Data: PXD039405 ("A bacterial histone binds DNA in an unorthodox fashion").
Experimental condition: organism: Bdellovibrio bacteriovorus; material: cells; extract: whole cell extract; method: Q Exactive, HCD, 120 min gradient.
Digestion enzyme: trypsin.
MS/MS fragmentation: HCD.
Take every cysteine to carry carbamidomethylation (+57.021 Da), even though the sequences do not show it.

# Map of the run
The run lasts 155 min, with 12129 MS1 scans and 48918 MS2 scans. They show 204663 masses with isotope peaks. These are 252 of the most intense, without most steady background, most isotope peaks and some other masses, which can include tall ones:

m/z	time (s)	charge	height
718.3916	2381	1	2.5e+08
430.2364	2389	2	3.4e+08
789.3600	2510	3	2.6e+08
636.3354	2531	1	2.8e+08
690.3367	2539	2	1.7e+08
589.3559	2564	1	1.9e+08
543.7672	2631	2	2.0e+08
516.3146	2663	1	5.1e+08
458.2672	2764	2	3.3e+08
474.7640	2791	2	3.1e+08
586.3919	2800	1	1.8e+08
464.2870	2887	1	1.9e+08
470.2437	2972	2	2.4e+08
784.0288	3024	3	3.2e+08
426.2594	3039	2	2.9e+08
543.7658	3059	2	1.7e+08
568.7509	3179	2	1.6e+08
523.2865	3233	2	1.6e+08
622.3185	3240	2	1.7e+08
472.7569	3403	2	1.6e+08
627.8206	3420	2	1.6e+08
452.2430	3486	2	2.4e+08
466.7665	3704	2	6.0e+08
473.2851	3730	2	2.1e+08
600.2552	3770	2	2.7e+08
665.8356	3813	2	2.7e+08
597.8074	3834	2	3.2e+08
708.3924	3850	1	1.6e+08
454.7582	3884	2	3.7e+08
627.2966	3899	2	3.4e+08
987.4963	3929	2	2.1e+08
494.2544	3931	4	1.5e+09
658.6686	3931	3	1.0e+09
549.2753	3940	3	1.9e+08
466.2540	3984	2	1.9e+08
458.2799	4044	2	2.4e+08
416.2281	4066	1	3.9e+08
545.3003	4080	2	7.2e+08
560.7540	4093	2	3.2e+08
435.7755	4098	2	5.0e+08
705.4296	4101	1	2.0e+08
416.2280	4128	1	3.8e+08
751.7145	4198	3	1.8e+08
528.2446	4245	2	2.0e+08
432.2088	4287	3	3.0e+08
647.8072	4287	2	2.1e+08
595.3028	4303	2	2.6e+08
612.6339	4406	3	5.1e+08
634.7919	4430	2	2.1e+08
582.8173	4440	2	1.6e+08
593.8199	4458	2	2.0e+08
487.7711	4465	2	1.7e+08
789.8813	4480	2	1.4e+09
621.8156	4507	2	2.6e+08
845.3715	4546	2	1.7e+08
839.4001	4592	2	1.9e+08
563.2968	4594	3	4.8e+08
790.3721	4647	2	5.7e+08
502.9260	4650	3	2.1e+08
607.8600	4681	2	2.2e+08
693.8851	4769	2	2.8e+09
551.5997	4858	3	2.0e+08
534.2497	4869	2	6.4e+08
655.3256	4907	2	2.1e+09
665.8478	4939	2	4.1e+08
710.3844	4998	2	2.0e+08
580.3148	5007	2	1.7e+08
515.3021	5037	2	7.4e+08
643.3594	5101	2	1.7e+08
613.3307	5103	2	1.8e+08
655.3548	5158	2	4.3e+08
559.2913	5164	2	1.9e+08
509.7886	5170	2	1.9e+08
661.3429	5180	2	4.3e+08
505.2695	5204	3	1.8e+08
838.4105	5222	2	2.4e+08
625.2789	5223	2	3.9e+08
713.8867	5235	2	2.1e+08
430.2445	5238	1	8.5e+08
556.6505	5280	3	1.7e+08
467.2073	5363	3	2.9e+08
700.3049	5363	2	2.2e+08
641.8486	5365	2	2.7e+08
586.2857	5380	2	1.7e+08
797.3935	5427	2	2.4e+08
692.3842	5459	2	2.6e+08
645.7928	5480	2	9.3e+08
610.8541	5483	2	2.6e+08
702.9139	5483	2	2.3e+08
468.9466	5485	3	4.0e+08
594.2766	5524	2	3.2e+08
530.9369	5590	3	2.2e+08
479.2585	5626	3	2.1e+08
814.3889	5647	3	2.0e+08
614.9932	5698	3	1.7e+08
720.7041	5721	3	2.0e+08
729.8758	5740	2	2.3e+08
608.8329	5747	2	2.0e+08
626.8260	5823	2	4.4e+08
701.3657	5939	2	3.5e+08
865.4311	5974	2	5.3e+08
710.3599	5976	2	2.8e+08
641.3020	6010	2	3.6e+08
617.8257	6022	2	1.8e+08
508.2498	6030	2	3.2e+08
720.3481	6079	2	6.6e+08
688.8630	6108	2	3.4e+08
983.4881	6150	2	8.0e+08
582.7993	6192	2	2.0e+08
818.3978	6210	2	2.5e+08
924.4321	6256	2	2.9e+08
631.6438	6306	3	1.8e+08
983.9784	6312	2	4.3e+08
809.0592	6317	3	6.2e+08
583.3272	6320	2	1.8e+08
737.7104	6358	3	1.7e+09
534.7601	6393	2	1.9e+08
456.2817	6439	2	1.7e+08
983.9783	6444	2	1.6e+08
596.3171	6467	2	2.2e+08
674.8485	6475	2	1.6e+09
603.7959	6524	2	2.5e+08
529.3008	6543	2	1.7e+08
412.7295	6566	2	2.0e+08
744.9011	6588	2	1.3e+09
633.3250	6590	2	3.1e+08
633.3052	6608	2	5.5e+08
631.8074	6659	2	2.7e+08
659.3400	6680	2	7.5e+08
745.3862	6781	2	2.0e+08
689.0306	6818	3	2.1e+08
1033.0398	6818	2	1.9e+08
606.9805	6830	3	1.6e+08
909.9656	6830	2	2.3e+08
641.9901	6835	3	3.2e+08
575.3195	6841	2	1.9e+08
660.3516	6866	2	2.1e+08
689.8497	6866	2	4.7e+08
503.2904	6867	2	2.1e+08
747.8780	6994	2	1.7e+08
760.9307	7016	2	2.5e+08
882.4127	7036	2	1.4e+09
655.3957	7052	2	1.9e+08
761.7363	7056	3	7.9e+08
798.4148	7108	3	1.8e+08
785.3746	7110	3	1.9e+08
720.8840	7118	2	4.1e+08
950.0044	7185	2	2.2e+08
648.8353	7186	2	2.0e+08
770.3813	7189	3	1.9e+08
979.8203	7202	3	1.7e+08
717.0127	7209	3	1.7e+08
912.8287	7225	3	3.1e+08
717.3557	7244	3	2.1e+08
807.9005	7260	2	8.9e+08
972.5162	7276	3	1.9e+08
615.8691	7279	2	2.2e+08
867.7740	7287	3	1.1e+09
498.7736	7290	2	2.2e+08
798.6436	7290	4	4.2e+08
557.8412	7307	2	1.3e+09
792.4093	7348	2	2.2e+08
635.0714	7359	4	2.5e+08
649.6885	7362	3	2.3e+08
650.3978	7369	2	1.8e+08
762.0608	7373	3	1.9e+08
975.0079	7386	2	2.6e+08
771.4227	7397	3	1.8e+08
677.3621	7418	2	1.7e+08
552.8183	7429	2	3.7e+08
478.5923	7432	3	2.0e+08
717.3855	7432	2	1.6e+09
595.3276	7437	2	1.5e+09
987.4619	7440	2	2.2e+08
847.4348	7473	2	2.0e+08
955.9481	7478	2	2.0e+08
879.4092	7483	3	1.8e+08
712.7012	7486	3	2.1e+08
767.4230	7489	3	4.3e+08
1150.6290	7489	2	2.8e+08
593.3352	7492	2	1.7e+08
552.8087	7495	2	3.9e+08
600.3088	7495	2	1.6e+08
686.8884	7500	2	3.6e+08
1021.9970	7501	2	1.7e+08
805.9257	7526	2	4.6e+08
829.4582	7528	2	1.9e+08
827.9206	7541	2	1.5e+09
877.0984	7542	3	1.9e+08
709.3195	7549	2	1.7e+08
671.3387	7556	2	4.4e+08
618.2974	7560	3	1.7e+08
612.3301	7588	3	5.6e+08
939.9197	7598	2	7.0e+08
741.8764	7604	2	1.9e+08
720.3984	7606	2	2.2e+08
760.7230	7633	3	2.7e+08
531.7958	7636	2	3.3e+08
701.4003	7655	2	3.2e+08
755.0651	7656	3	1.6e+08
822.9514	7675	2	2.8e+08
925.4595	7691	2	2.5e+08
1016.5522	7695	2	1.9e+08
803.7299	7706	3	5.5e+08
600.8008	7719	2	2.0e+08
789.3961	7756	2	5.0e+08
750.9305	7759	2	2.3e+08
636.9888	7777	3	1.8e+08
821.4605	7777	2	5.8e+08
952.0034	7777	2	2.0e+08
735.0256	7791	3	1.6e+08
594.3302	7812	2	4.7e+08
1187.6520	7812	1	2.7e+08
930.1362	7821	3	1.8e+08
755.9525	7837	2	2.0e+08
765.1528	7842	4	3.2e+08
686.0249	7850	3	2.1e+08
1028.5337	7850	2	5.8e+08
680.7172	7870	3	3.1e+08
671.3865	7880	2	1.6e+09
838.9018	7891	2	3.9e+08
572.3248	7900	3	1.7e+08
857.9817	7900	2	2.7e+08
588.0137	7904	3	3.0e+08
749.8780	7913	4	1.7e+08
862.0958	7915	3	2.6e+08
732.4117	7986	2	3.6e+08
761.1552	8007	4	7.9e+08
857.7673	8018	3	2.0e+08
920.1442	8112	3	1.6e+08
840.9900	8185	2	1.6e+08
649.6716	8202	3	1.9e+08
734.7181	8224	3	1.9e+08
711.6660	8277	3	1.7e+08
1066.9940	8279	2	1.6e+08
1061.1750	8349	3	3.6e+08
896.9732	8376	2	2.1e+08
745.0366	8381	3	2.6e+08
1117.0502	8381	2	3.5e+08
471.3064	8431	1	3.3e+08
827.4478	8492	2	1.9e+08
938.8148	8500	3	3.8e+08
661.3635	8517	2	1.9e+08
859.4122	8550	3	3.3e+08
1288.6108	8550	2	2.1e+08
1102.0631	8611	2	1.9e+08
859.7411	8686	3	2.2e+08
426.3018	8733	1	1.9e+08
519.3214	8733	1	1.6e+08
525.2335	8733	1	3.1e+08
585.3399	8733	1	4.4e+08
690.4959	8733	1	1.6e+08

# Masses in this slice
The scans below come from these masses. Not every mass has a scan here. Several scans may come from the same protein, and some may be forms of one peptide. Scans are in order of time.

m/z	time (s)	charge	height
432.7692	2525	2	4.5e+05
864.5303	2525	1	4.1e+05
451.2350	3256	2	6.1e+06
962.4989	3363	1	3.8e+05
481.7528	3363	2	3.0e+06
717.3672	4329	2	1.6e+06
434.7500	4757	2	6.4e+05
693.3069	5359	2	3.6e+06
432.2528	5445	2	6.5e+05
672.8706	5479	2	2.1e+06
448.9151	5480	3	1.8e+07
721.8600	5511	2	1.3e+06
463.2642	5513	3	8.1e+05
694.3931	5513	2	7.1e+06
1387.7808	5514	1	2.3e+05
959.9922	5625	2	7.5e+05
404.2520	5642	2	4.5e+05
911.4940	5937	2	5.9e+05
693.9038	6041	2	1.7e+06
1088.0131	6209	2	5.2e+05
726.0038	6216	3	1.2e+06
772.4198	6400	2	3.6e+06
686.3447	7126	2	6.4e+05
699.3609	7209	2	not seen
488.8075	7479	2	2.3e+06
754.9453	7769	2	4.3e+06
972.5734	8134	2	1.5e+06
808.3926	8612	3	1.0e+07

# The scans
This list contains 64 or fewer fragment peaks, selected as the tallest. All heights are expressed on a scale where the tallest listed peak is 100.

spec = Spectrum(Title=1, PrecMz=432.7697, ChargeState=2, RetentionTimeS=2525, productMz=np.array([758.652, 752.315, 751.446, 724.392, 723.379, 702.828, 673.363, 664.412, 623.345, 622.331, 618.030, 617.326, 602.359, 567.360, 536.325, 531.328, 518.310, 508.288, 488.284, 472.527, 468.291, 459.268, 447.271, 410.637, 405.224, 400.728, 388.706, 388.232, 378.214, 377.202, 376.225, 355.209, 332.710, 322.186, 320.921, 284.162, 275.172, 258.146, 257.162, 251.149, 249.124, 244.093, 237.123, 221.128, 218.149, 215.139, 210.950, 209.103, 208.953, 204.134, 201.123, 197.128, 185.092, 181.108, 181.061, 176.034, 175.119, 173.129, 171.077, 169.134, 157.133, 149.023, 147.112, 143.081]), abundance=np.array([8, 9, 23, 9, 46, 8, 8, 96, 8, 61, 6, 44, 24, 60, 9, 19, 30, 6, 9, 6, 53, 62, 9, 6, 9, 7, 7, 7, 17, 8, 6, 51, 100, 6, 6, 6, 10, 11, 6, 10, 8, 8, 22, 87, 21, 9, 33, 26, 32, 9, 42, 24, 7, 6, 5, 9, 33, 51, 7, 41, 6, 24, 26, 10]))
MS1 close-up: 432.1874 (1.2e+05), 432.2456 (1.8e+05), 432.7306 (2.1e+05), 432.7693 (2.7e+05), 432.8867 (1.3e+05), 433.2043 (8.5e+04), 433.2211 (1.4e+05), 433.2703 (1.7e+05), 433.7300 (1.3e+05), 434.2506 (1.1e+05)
Proposed peptide: ISPVIHAK - secure, 99%
From: Tetratricopeptide repeat protein (Bd3409, Q6MHX5)
Marked peaks: 332.710: y(6)^2, 664.412: y(6), 567.360: y(5), 468.291: y(4), 173.129: a(2), 355.209: y(3), 201.123: b(2), 518.310: PVIHA internal, 147.112: y(1), 751.446: y(7), 218.149: y(2), 447.271: PVIH internal, 322.186: IHA internal, 284.162: SPV internal, 376.225: y(7)^2

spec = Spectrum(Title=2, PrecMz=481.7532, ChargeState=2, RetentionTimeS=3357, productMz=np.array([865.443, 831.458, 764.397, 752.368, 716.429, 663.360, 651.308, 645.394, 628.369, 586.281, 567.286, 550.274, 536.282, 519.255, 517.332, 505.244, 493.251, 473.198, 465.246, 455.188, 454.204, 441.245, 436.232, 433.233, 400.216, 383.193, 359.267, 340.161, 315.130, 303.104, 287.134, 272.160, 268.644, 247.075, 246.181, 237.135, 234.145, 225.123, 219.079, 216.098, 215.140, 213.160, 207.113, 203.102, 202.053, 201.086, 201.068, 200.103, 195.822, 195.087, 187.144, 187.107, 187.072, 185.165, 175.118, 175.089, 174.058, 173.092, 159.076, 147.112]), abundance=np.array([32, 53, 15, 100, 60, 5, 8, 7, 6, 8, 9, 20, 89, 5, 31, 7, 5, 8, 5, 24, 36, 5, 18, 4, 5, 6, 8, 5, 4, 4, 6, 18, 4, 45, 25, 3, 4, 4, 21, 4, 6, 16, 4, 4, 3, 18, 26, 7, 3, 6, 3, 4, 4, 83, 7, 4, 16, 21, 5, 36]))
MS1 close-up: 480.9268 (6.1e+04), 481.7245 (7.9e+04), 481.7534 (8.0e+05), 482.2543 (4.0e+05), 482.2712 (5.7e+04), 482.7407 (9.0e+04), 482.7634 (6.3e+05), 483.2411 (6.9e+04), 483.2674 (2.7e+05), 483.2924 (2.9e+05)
Proposed peptide: MDAQSAIVK - secure, 99%
From: Hyperpolarization-activated, cyclic nucleotide-gated K (Bd2713, Q6MJQ6)
Marked peaks: 716.429: y(7), 831.458: y(8), 247.075: b(2), 147.112: y(1), 517.332: y(5), 246.181: y(2), 219.079: a(2), 272.160: SAI internal, 359.267: y(3), 645.394: y(6), 287.134: AQS internal, 628.369: y(6)-NH3, 400.216: QSAI internal, 315.130: DAQ internal

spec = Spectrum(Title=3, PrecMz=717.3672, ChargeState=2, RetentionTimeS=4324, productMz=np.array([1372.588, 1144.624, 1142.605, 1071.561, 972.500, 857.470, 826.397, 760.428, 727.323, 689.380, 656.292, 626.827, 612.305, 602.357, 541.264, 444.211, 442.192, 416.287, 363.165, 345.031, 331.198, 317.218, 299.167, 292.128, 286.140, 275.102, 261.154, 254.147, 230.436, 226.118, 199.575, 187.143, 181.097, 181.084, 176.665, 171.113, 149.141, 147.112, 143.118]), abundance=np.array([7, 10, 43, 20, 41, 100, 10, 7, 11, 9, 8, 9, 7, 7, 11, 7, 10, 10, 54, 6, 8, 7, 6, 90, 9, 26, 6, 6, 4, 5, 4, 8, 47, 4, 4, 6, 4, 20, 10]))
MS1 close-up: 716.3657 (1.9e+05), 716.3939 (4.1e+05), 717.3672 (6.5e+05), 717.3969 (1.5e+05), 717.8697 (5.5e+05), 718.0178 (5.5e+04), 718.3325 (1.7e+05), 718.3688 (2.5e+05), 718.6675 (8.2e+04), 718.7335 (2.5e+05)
Proposed peptide: YQAVDPASGEVAVK - secure, 99%
From: D-ribose periplasmic binding protein (rbsB, Q6MLD7)
Marked peaks: 857.470: y(9), 292.128: b(2), 363.165: b(3), 1142.605: y(12), 972.500: y(10), 275.102: b(2)-NH3, 1071.561: y(11), 147.112: y(1), 541.264: PASGEV internal, 143.118: AV-CO internal, 416.287: y(4), 442.192: PASGE internal, 689.380: y(7), 626.827: y(13)-H2O^2, 286.140: AVD internal, 760.428: y(8), 602.357: y(6), 317.218: y(3), 171.113: AV internal

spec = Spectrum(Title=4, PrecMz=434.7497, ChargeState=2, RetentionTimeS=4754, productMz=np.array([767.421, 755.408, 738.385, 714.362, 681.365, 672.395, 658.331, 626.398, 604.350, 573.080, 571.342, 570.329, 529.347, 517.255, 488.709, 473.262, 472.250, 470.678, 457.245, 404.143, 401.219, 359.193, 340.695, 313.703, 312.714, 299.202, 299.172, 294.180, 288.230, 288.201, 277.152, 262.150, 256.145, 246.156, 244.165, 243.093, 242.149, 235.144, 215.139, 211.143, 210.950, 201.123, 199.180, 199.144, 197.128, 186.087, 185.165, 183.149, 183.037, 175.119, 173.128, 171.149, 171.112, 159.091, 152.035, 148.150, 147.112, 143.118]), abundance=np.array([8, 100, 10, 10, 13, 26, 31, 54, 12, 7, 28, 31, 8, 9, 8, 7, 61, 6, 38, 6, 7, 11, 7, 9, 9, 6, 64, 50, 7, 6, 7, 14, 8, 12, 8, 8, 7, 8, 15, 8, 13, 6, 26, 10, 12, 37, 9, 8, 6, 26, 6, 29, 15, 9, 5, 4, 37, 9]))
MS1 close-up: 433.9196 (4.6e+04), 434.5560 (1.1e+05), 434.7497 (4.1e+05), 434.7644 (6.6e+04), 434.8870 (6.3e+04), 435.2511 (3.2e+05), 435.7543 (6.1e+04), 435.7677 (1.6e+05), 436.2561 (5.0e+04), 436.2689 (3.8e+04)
Proposed peptide: LGQIYFK - secure, 99%
From: Tetratricopeptide repeat protein (Bd3409, Q6MHX5)
Marked peaks: 755.408: y(6), 299.172: b(3), 294.180: y(2), 457.245: y(3), 147.112: y(1), 570.329: y(4), 171.112: b(2), 681.365: y(5)-NH3, 738.385: y(6)-NH3, 143.118: a(2), 277.152: y(2)-NH3

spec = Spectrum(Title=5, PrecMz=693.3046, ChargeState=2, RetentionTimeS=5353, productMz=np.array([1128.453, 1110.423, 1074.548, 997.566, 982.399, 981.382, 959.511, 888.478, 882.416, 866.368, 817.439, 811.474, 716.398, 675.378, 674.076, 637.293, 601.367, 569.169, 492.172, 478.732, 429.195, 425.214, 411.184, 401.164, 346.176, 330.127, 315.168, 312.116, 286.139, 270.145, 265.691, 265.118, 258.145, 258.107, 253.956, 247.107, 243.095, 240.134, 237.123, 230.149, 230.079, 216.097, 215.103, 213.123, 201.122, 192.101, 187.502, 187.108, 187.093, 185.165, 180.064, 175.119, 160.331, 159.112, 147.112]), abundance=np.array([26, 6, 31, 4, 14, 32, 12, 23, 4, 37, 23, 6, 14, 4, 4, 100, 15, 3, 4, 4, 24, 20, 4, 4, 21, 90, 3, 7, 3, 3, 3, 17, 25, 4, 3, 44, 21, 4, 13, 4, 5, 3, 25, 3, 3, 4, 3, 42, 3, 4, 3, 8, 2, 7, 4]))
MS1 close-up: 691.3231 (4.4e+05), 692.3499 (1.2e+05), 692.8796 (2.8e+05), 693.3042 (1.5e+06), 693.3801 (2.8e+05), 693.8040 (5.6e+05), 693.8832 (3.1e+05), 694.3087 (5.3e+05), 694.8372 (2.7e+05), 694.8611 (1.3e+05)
Proposed peptide: SGIFDGGDPDYSR - probable, 85%
From: Tetratricopeptide repeat protein (Bd3409, Q6MHX5)
Marked peaks: 637.293: y(5), 866.368: y(8), 981.382: y(9), 1128.453: y(10), 258.145: b(3), 425.214: y(3), 175.119: y(1), 230.079: DGG internal, 240.134: b(3)-H2O, 230.149: a(3)

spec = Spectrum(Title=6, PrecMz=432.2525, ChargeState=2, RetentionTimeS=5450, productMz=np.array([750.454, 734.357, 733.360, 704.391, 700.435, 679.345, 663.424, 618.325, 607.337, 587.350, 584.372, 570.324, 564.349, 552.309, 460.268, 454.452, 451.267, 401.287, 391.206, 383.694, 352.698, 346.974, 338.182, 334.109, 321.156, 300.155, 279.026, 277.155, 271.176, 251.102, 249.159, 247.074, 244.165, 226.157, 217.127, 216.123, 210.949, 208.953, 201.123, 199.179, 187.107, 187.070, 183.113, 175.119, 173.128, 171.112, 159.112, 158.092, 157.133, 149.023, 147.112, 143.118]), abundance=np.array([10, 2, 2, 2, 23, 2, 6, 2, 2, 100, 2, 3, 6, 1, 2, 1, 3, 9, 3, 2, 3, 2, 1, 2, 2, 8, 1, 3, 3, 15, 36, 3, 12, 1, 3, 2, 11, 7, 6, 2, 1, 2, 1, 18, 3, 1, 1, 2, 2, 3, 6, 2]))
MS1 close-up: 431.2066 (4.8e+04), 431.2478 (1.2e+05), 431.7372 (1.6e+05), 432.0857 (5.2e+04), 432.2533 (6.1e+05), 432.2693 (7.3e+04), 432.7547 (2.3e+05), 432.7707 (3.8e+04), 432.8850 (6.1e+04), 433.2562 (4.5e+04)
Proposed peptide: YLGELLR - favoured, 65%
From: Tetratricopeptide repeat protein (Bd3409, Q6MHX5), if the peptide is right
Marked peaks: 587.350: y(5), 249.159: a(2), 700.435: y(6), 175.119: y(1), 401.287: y(3), 300.155: LGE internal, 271.176: y(2)-NH3, 570.324: y(5)-NH3, 277.155: b(2), 187.070: GE internal, 143.118: LG-CO internal, 158.092: y(1)-NH3, 171.112: LG internal

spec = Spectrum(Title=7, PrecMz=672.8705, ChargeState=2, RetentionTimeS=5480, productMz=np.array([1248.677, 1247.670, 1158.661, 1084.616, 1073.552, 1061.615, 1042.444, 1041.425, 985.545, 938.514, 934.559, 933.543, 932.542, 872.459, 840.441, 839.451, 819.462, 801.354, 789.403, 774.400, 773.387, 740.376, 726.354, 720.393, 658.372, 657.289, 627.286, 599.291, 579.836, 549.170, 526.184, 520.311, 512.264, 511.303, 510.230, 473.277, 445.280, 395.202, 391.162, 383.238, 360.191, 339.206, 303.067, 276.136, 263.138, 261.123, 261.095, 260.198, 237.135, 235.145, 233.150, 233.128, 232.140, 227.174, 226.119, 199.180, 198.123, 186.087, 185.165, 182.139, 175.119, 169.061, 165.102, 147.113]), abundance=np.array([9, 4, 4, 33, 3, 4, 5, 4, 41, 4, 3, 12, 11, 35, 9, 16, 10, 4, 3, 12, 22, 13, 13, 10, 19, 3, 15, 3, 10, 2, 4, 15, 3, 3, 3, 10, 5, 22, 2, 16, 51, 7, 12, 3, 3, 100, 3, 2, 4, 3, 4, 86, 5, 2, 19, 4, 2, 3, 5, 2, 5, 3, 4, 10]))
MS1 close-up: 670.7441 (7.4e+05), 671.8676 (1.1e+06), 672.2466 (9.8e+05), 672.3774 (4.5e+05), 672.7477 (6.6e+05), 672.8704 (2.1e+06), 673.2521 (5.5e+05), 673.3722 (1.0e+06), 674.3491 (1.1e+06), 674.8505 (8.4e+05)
Proposed peptide: PYVIVDFQHVK - probable, 90%
Marked peaks: 261.123: b(2), 233.128: a(2), 360.191: b(3), 985.545: y(8), 872.459: y(7), 1084.616: y(9), 773.387: y(6), 658.372: y(5), 383.238: y(3), 473.277: b(4), 147.113: y(1), 445.280: a(4), 237.135: HV internal, 1247.670: y(10), 276.136: FQ internal, 512.264: FQHV internal, 235.145: YV-CO internal, 511.303: y(4), 263.138: YV internal, 391.162: DFQ internal

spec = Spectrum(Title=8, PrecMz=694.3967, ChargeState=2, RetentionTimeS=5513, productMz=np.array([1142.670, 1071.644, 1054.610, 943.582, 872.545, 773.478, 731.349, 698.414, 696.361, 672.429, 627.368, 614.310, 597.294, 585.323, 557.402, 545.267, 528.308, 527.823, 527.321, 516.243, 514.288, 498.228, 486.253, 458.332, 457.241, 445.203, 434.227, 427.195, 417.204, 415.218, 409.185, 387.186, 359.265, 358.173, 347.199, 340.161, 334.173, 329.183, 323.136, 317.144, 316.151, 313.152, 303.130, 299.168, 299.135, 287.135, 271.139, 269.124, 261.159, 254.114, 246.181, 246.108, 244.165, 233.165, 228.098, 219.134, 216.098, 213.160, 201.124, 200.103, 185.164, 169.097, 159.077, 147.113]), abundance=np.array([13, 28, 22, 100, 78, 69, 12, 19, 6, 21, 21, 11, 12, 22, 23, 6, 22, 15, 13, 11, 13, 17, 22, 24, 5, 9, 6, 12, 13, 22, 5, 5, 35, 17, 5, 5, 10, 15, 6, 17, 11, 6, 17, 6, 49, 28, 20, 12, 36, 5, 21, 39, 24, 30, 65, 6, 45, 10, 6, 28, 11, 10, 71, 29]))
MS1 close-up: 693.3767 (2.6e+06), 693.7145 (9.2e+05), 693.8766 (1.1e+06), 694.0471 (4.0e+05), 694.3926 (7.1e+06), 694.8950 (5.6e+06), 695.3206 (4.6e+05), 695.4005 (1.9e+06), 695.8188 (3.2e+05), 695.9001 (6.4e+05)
Proposed peptide: SASAQAVTDVVLVK - secure, 99%
From: Hyperpolarization-activated, cyclic nucleotide-gated K (Bd2713, Q6MJQ6)
Marked peaks: 943.582: y(9), 872.545: y(8), 159.077: b(2), 773.478: y(7), 228.098: b(3)-H2O, 299.135: b(4)-H2O, 246.108: b(3), 359.265: y(3), 147.113: y(1), 1071.644: y(10), 287.135: SAQ internal, 200.103: AQ internal, 458.332: y(4), 557.402: y(5), 415.218: VTDV internal, 1054.610: y(10)-NH3, 246.181: y(2), 672.429: y(6), 271.139: AQA internal, 317.144: b(4), 358.173: ASAQ internal, 498.228: b(6)-H2O, 527.823: y(10)-H2O^2 iso1, 527.321: y(10)-H2O^2, 1142.670: y(11), 597.294: b(7)-H2O, 269.124: SAQ-H2O internal, 427.195: b(5)-H2O, 516.243: b(6), 316.151: VTD internal, 185.164: VL-CO internal, 213.160: VL internal, 445.203: b(5), 201.124: VT internal, 387.186: AVTD internal

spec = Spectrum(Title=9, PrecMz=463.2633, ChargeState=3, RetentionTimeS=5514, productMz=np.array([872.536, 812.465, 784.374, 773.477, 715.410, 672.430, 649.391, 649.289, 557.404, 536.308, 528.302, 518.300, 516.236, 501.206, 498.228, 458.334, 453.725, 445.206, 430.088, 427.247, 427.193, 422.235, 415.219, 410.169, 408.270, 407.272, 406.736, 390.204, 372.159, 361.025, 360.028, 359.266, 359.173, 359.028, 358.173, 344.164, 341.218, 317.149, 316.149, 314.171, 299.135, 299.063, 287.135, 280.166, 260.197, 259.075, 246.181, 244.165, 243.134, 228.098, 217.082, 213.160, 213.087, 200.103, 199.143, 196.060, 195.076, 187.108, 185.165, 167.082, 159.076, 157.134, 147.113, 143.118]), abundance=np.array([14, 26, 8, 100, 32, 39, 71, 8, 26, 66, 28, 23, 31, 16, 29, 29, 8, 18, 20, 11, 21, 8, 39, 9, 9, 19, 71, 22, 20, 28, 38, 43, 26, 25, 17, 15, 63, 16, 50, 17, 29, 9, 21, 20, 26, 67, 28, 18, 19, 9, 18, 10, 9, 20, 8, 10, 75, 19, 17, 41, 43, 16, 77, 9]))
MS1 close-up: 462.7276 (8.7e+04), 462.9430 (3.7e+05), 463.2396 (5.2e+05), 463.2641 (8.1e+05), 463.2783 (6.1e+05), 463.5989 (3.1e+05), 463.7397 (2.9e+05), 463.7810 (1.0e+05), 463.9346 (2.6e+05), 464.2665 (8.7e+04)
Same neutral mass as scan 8, in a different charge state and at about the same time. The peaks in common include that scan's y(1), y(2), y(3), y(4), y(5), y(6), y(7) and y(8).
Proposed peptide: SASAQAVTDVVLVK - secure, 99%
From: Hyperpolarization-activated, cyclic nucleotide-gated K (Bd2713, Q6MJQ6)
Marked peaks: 773.477: y(7), 147.113: y(1), 316.149: VTD internal, 159.076: b(2), 359.266: y(3), 415.219: VTDV internal, 672.430: y(6), 516.236: b(6), 299.135: b(4)-H2O, 498.228: b(6)-H2O, 458.334: y(4), 246.181: y(2), 557.404: y(5), 427.193: b(5)-H2O, 287.135: SAQ internal, 445.206: b(5), 358.173: ASAQ internal, 314.171: DVV internal, 317.149: b(4), 872.536: y(8), 228.098: b(3)-H2O

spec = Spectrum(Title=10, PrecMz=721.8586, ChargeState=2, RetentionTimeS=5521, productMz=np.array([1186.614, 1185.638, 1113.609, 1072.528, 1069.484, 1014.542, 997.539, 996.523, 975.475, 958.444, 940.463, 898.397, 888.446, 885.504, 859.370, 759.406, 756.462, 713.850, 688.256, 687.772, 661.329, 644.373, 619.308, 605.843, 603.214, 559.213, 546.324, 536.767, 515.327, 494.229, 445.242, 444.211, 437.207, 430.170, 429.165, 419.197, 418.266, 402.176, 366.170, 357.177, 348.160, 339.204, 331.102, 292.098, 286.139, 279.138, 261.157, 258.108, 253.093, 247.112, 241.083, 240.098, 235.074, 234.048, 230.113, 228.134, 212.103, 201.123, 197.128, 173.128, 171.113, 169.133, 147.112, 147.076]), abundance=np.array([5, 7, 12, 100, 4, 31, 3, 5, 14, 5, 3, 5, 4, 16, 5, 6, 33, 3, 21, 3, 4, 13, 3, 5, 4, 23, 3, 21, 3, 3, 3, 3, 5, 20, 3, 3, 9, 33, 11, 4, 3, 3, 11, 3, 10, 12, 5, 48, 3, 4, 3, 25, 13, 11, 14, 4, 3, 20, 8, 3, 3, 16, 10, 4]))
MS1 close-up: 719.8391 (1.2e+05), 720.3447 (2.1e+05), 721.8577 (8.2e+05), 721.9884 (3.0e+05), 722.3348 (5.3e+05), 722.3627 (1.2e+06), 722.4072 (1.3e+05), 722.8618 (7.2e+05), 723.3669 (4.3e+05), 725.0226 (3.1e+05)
Proposed peptide: EQIPSEDELNLR - secure, 99%
From: Tetratricopeptide repeat protein (Bd3409, Q6MHX5)
Marked peaks: 1072.528: y(9), 258.108: b(2), 240.098: b(2)-H2O, 536.767: y(9)^2, 975.475: y(8), 230.113: a(2), 644.373: y(5), 759.406: y(6), 958.444: y(8)-NH3, 357.177: ELN internal, 888.446: y(7), 339.204: QIP internal, 429.165: PSED internal, 515.327: y(4), 241.083: b(2)-NH3

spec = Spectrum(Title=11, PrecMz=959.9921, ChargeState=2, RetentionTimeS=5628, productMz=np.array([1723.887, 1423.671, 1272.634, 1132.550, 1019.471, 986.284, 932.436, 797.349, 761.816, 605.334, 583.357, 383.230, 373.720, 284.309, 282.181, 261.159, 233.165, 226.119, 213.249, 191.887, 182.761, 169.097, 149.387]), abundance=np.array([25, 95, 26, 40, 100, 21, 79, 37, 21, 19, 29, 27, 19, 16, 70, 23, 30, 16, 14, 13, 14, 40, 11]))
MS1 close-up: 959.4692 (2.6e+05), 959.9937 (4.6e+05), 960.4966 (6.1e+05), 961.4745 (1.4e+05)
Proposed peptide: ITPAIYQISPQSTEENK - probable, 90%
From: Tetratricopeptide repeat protein (Bd3409, Q6MHX5)
Marked peaks: 1019.471: y(9), 1423.671: y(12), 932.436: y(8), 282.181: PAI internal, 169.097: PA internal, 1132.550: y(10), 383.230: b(4), 261.159: y(2), 226.119: PQ internal

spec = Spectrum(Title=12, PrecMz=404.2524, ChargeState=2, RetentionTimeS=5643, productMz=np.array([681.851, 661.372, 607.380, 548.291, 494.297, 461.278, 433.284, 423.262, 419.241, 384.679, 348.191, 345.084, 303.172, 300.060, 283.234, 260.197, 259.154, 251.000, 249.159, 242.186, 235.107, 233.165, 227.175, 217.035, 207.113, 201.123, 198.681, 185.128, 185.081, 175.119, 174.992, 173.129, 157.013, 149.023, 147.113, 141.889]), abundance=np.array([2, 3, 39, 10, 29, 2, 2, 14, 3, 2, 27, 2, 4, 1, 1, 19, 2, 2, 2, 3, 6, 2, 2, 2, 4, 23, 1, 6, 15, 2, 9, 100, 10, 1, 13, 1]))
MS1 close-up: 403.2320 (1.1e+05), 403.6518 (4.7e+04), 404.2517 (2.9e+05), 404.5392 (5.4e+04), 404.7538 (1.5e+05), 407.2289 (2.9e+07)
Proposed peptide: SLIAYLK - secure, 99%
From: D-ribose periplasmic binding protein (rbsB, Q6MLD7)
Marked peaks: 173.129: a(2), 607.380: y(5), 494.297: y(4), 348.191: IAY internal, 201.123: b(2), 260.197: y(2), 423.262: y(3), 147.113: y(1), 235.107: AY internal, 185.128: IA internal, 207.113: AY-CO internal, 242.186: y(2)-H2O, 461.278: LIAY internal, 227.175: LI internal

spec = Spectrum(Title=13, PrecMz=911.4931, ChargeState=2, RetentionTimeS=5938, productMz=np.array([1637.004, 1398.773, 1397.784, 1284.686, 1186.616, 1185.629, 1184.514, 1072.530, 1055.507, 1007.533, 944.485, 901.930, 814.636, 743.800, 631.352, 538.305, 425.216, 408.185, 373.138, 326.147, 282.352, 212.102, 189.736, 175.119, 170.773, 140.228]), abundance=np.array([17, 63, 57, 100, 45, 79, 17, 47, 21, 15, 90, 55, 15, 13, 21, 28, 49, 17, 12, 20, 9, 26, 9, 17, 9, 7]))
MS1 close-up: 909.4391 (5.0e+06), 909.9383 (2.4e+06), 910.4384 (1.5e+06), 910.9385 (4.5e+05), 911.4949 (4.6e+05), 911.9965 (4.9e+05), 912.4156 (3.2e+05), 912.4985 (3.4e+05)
Proposed peptide: NPNVIVIQPTDNSALAR - secure, 99%
From: D-ribose periplasmic binding protein (rbsB, Q6MLD7)
Marked peaks: 1284.686: y(12), 944.485: y(9), 1185.629: y(11), 1397.784: y(13), 425.216: b(4), 1072.530: y(10), 538.305: b(5), 212.102: b(2), 1055.507: y(10)-NH3, 631.352: y(6), 326.147: b(3), 408.185: b(4)-NH3, 175.119: y(1)

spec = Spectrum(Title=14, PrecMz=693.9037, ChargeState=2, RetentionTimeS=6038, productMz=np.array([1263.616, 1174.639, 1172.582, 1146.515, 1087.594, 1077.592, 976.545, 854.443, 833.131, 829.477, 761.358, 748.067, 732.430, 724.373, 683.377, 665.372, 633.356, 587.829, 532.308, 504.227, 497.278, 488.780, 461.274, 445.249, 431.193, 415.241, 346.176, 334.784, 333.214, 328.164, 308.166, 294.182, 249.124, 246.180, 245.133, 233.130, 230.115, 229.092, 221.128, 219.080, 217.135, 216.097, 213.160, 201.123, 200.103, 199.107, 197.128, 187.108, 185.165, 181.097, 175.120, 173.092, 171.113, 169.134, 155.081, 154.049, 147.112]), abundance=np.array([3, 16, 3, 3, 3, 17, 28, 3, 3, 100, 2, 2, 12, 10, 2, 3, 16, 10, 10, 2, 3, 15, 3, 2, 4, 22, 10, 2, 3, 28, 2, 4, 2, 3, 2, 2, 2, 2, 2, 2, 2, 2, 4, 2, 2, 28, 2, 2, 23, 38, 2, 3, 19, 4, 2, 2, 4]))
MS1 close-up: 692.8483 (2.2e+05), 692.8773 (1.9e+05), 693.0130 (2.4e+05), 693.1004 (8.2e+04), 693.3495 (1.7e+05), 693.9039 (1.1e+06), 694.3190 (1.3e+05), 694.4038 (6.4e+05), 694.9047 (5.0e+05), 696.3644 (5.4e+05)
Proposed peptide: LVPTFPVTAQSVK - secure, 99%
From: D-ribose periplasmic binding protein (rbsB, Q6MLD7)
Marked peaks: 829.477: y(8), 181.097: PT-H2O internal, 976.545: y(9), 199.107: PT internal, 328.164: PTF-H2O internal, 185.165: a(2), 415.241: y(8)^2, 171.113: PT-CO internal, 1077.592: y(10), 1174.639: y(11), 633.356: y(6), 488.780: y(9)^2, 732.430: y(7), 346.176: PTF internal, 532.308: y(5), 587.829: y(11)^2, 213.160: b(2), 147.112: y(1), 169.134: VP-CO internal, 333.214: y(3), 246.180: y(2), 461.274: y(4), 173.092: TA internal, 216.097: QS internal, 201.123: VT internal, 155.081: TA-H2O internal, 221.128: TF-CO internal, 200.103: AQ internal, 249.124: TF internal, 187.108: SV internal, 197.128: VP internal

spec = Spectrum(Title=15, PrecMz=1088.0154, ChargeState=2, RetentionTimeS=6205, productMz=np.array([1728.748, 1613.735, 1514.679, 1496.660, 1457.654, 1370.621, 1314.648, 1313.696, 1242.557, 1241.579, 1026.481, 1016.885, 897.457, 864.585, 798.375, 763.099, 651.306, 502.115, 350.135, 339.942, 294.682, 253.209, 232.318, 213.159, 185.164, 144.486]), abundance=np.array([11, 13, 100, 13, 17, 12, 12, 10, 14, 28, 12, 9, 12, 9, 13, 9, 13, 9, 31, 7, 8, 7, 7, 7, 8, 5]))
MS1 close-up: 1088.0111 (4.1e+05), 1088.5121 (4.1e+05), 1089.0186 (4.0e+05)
Proposed peptide: IVYADVGSEGSAEVFSTSGGSR - secure, 99%
From: D-ribose periplasmic binding protein (rbsB, Q6MLD7)
Marked peaks: 1514.679: y(16), 350.135: YAD internal, 1241.579: y(13), 1457.654: y(15), 798.375: y(8), 1613.735: y(17), 1496.660: y(16)-H2O, 651.306: y(7), 1026.481: y(10), 897.457: y(9), 1370.621: y(14), 1728.748: y(18), 185.164: a(2), 213.159: b(2)

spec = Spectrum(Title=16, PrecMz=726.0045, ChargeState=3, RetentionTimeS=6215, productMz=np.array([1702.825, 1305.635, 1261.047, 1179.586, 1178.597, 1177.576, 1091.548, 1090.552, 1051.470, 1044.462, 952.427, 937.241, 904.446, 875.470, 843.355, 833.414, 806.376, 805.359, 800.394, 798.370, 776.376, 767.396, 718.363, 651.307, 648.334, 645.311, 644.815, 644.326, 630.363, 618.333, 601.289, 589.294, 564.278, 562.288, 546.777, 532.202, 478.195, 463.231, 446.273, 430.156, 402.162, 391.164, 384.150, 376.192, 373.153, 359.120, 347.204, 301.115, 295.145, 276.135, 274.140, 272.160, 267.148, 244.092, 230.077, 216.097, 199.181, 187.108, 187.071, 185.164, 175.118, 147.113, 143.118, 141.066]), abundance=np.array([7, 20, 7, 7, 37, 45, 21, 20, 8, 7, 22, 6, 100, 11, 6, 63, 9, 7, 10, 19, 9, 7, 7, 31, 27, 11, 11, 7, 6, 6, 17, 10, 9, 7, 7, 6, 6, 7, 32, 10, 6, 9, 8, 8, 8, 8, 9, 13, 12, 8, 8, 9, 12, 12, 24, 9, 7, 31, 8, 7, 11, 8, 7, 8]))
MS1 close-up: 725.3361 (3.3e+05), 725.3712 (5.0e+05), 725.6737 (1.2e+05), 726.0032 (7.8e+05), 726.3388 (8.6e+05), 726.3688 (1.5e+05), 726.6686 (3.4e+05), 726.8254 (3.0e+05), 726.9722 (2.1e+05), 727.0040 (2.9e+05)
Proposed peptide: IVYADVGSEGSAEVFSTSGGSR selected as M+1 - probable, 90%
From: D-ribose periplasmic binding protein (rbsB, Q6MLD7)
Marked peaks: 651.307: y(7), 798.370: y(8), 175.118: y(1), 564.278: y(6), 376.192: y(4), 718.363: b(7), 185.164: a(2), 562.288: b(5), 463.231: y(5)

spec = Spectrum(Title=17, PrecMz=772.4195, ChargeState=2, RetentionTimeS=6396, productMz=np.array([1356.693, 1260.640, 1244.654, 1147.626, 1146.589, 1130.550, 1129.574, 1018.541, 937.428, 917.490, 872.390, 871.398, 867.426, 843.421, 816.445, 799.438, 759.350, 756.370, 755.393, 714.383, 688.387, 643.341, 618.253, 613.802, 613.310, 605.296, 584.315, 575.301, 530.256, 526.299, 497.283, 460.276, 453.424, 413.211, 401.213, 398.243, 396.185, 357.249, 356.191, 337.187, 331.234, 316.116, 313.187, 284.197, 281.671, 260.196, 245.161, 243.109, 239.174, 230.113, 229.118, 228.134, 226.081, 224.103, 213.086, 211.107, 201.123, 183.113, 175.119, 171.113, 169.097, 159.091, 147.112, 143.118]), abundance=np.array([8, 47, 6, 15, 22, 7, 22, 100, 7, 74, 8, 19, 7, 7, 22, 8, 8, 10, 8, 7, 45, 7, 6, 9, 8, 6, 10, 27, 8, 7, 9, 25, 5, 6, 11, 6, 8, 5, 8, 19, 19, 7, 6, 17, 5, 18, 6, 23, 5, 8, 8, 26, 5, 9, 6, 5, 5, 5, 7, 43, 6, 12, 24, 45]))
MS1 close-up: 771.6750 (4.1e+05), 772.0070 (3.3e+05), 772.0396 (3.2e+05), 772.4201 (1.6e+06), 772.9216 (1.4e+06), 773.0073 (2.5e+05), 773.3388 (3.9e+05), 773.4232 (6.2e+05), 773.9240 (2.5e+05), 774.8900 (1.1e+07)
Proposed peptide: GILNQTTQLDEALK - secure, 99%
From: D-ribose periplasmic binding protein (rbsB, Q6MLD7)
Marked peaks: 1018.541: y(9), 917.490: y(8), 1260.640: y(11), 143.118: a(2), 688.387: y(6), 171.113: b(2), 575.301: y(5), 228.134: LN internal, 460.276: y(4), 147.112: y(1), 243.109: NQ internal, 816.445: y(7), 1129.574: y(10)-NH3, 1146.589: y(10), 331.234: y(3), 260.196: y(2), 284.197: b(3), 229.118: LD internal, 230.113: QT internal, 356.191: LNQ internal, 1356.693: y(12)-NH3, 316.116: DEA internal, 526.299: b(5), 398.243: b(4), 201.123: LD-CO internal

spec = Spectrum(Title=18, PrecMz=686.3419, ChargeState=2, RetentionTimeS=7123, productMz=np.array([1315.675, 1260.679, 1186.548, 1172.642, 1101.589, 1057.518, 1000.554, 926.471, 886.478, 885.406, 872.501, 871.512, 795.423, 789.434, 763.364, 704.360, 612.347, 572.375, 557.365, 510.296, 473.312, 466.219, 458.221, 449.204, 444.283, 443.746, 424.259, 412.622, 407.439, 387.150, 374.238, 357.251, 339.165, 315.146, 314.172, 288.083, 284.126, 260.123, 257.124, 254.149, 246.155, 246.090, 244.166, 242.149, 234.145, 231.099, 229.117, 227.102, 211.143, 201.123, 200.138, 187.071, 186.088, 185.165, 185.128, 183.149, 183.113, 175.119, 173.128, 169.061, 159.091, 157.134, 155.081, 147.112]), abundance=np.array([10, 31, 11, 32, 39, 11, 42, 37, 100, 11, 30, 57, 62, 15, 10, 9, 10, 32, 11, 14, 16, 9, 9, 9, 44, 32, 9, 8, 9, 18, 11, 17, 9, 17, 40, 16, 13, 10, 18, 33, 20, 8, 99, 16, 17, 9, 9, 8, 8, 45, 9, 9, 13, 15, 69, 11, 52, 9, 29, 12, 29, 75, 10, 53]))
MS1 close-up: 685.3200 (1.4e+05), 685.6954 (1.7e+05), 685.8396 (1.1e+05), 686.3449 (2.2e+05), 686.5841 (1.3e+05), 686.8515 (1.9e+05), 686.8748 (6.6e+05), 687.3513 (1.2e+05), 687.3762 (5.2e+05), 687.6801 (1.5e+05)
Proposed peptide: ALEMMGDIYLSK selected as M+1 - secure, 99%
From: Tetratricopeptide repeat protein (Bd3409, Q6MHX5)
Marked peaks: 157.134: a(2), 185.128: b(2), 795.423: y(7), 147.112: y(1), 314.172: b(3), 926.471: y(8), 234.145: y(2), 510.296: y(4), 1186.548: y(10), 1057.518: y(9), 449.204: GDIY internal

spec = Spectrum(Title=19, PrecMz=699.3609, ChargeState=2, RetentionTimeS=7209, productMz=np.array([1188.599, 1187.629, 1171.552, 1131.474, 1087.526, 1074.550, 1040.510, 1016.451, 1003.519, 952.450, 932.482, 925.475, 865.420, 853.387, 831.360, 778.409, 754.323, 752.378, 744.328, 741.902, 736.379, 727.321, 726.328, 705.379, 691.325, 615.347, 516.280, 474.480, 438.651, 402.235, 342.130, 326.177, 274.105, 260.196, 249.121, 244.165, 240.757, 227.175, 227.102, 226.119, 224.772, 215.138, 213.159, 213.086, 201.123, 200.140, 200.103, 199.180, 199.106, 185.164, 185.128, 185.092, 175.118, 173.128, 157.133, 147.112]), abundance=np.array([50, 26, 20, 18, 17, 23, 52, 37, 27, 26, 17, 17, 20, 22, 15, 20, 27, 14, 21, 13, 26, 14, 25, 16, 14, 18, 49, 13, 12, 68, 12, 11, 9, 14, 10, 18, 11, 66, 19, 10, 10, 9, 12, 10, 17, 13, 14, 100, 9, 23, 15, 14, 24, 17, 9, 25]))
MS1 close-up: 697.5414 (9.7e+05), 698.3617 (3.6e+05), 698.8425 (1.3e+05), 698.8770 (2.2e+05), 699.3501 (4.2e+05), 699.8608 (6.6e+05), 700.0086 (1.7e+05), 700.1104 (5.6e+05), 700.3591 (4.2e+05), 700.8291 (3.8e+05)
Proposed peptide: LIMDFYVNPSAK - secure, 99%
From: Tetratricopeptide repeat protein (Bd3409, Q6MHX5)
Marked peaks: 199.180: a(2), 402.235: y(4), 227.175: b(2), 1040.510: y(9), 516.280: y(5), 147.112: y(1), 778.409: y(7), 1171.552: y(10), 615.347: y(6), 925.475: y(8), 201.123: y(2)-NH3, 200.140: y(2)-H2O

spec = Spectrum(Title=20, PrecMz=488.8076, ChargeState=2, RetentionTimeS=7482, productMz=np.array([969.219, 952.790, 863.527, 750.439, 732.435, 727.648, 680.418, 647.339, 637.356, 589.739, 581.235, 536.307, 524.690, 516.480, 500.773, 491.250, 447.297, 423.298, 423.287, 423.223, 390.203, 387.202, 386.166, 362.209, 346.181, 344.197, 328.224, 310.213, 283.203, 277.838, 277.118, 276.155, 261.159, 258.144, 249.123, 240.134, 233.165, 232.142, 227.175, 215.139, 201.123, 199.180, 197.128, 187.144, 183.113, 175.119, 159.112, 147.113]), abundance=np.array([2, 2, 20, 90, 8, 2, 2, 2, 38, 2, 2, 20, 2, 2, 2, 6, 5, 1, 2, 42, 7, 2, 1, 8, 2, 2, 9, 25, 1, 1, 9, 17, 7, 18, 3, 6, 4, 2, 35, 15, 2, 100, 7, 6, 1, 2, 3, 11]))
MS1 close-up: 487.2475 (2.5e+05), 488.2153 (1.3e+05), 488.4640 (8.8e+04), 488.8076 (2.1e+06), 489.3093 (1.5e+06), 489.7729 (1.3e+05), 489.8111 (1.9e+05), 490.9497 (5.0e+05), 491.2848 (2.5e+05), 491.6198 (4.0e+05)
Proposed peptide: LLLTLFEK - secure, 99%
From: Tetratricopeptide repeat protein (Bd3409, Q6MHX5)
Marked peaks: 199.180: a(2), 750.439: y(6), 423.223: y(3), 637.356: y(5), 227.175: b(2), 310.213: LLT-H2O internal, 536.307: y(4), 863.527: y(7), 258.144: y(2)-H2O, 276.155: y(2), 215.139: LT internal, 147.113: y(1), 328.224: LLT internal, 277.118: FE internal, 732.435: y(6)-H2O, 362.209: TLF internal, 390.203: LFE internal, 261.159: LF internal, 197.128: LT-H2O internal, 187.144: LT-CO internal, 491.250: TLFE internal, 233.165: LF-CO internal, 249.123: FE-CO internal, 344.197: TLF-H2O internal, 423.298: b(4)-H2O

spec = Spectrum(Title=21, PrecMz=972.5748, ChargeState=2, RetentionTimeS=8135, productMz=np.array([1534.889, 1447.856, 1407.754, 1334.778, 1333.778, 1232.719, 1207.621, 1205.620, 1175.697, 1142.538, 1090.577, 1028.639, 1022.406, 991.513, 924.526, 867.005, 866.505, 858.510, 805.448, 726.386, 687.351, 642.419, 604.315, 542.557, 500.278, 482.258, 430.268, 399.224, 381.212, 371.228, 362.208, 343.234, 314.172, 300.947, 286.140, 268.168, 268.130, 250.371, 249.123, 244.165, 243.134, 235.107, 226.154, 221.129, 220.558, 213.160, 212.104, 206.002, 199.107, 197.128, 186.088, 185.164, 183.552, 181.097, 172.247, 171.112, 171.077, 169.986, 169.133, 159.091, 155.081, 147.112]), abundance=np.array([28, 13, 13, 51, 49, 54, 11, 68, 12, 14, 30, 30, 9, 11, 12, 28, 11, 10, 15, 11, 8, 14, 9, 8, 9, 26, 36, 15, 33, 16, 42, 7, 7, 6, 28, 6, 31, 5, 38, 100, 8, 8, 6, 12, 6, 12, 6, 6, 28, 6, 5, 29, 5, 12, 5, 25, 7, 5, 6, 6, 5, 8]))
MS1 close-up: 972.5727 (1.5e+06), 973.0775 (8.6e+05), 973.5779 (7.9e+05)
Proposed peptide: LVPTSLTGFSSLVLVSVPK - secure, 99%
From: D-ribose periplasmic binding protein (rbsB, Q6MLD7)
Marked peaks: 244.165: y(2), 1232.719: y(12), 1334.778: y(13) iso1, 1333.778: y(13), 430.268: y(4), 268.130: PTS-H2O internal, 1028.639: y(10), 1090.577: b(11), 185.164: a(2), 286.140: PTS internal, 399.224: PTSL internal, 642.419: y(6), 1175.697: y(11), 213.160: b(2), 866.505: y(17)^2, 147.112: y(1), 343.234: y(3), 226.154: y(2)-H2O

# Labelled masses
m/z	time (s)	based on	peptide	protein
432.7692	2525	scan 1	ISPVIHAK	Tetratricopeptide repeat protein (Q6MHX5)
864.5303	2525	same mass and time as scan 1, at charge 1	ISPVIHAK	Tetratricopeptide repeat protein (Q6MHX5)
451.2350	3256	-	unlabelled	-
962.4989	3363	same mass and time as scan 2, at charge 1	MDAQSAIVK	Hyperpolarization-activated, cyclic nucleotide-gated K (Q6MJQ6)
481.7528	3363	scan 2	MDAQSAIVK	Hyperpolarization-activated, cyclic nucleotide-gated K (Q6MJQ6)
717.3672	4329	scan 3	YQAVDPASGEVAVK	rbsB
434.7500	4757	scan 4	LGQIYFK	Tetratricopeptide repeat protein (Q6MHX5)
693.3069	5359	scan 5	SGIFDGGDPDYSR	Tetratricopeptide repeat protein (Q6MHX5)
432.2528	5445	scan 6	YLGELLR (uncertain)	Tetratricopeptide repeat protein (Q6MHX5), if the peptide is right
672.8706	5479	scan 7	PYVIVDFQHVK	-
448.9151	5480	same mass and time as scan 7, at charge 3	PYVIVDFQHVK	-
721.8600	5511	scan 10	EQIPSEDELNLR	Tetratricopeptide repeat protein (Q6MHX5)
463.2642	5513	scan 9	SASAQAVTDVVLVK	Hyperpolarization-activated, cyclic nucleotide-gated K (Q6MJQ6)
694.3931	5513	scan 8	SASAQAVTDVVLVK	Hyperpolarization-activated, cyclic nucleotide-gated K (Q6MJQ6)
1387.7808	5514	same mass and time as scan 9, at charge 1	SASAQAVTDVVLVK	Hyperpolarization-activated, cyclic nucleotide-gated K (Q6MJQ6)
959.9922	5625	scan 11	ITPAIYQISPQSTEENK	Tetratricopeptide repeat protein (Q6MHX5)
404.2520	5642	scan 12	SLIAYLK	rbsB
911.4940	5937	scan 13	NPNVIVIQPTDNSALAR	rbsB
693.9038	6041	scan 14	LVPTFPVTAQSVK	rbsB
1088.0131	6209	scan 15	IVYADVGSEGSAEVFSTSGGSR	rbsB
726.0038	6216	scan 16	IVYADVGSEGSAEVFSTSGGSR selected as M+1	rbsB
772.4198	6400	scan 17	GILNQTTQLDEALK	rbsB
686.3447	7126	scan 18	ALEMMGDIYLSK selected as M+1	Tetratricopeptide repeat protein (Q6MHX5)
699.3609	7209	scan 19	LIMDFYVNPSAK	Tetratricopeptide repeat protein (Q6MHX5)
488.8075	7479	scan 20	LLLTLFEK	Tetratricopeptide repeat protein (Q6MHX5)
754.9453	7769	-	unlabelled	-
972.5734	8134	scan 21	LVPTSLTGFSSLVLVSVPK	rbsB
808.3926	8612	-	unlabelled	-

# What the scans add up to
- Scans 1, 4, 5, 10, 11, 18, 19 and 20: 8 peptides of Tetratricopeptide repeat protein (Bd3409, Q6MHX5). These scans cover residues 136-147, 207-219, 258-274, 278-285, 711-722, 829-848 and 878-884 of its 940 residues. Scan 6 may belong here too.
- Scans 2, 8 and 9: 2 peptides of Hyperpolarization-activated, cyclic nucleotide-gated K (Bd2713, Q6MJQ6). These scans cover residues 1-9 and 71-84 of its 130 residues.
- Scans 3, 12, 13, 14, 15, 16, 17 and 21: 7 peptides of D-ribose periplasmic binding protein (rbsB, Q6MLD7). These scans cover residues 87-100, 102-118, 208-221, 298-304, 313-325, 473-494 and 540-558 of its 600 residues.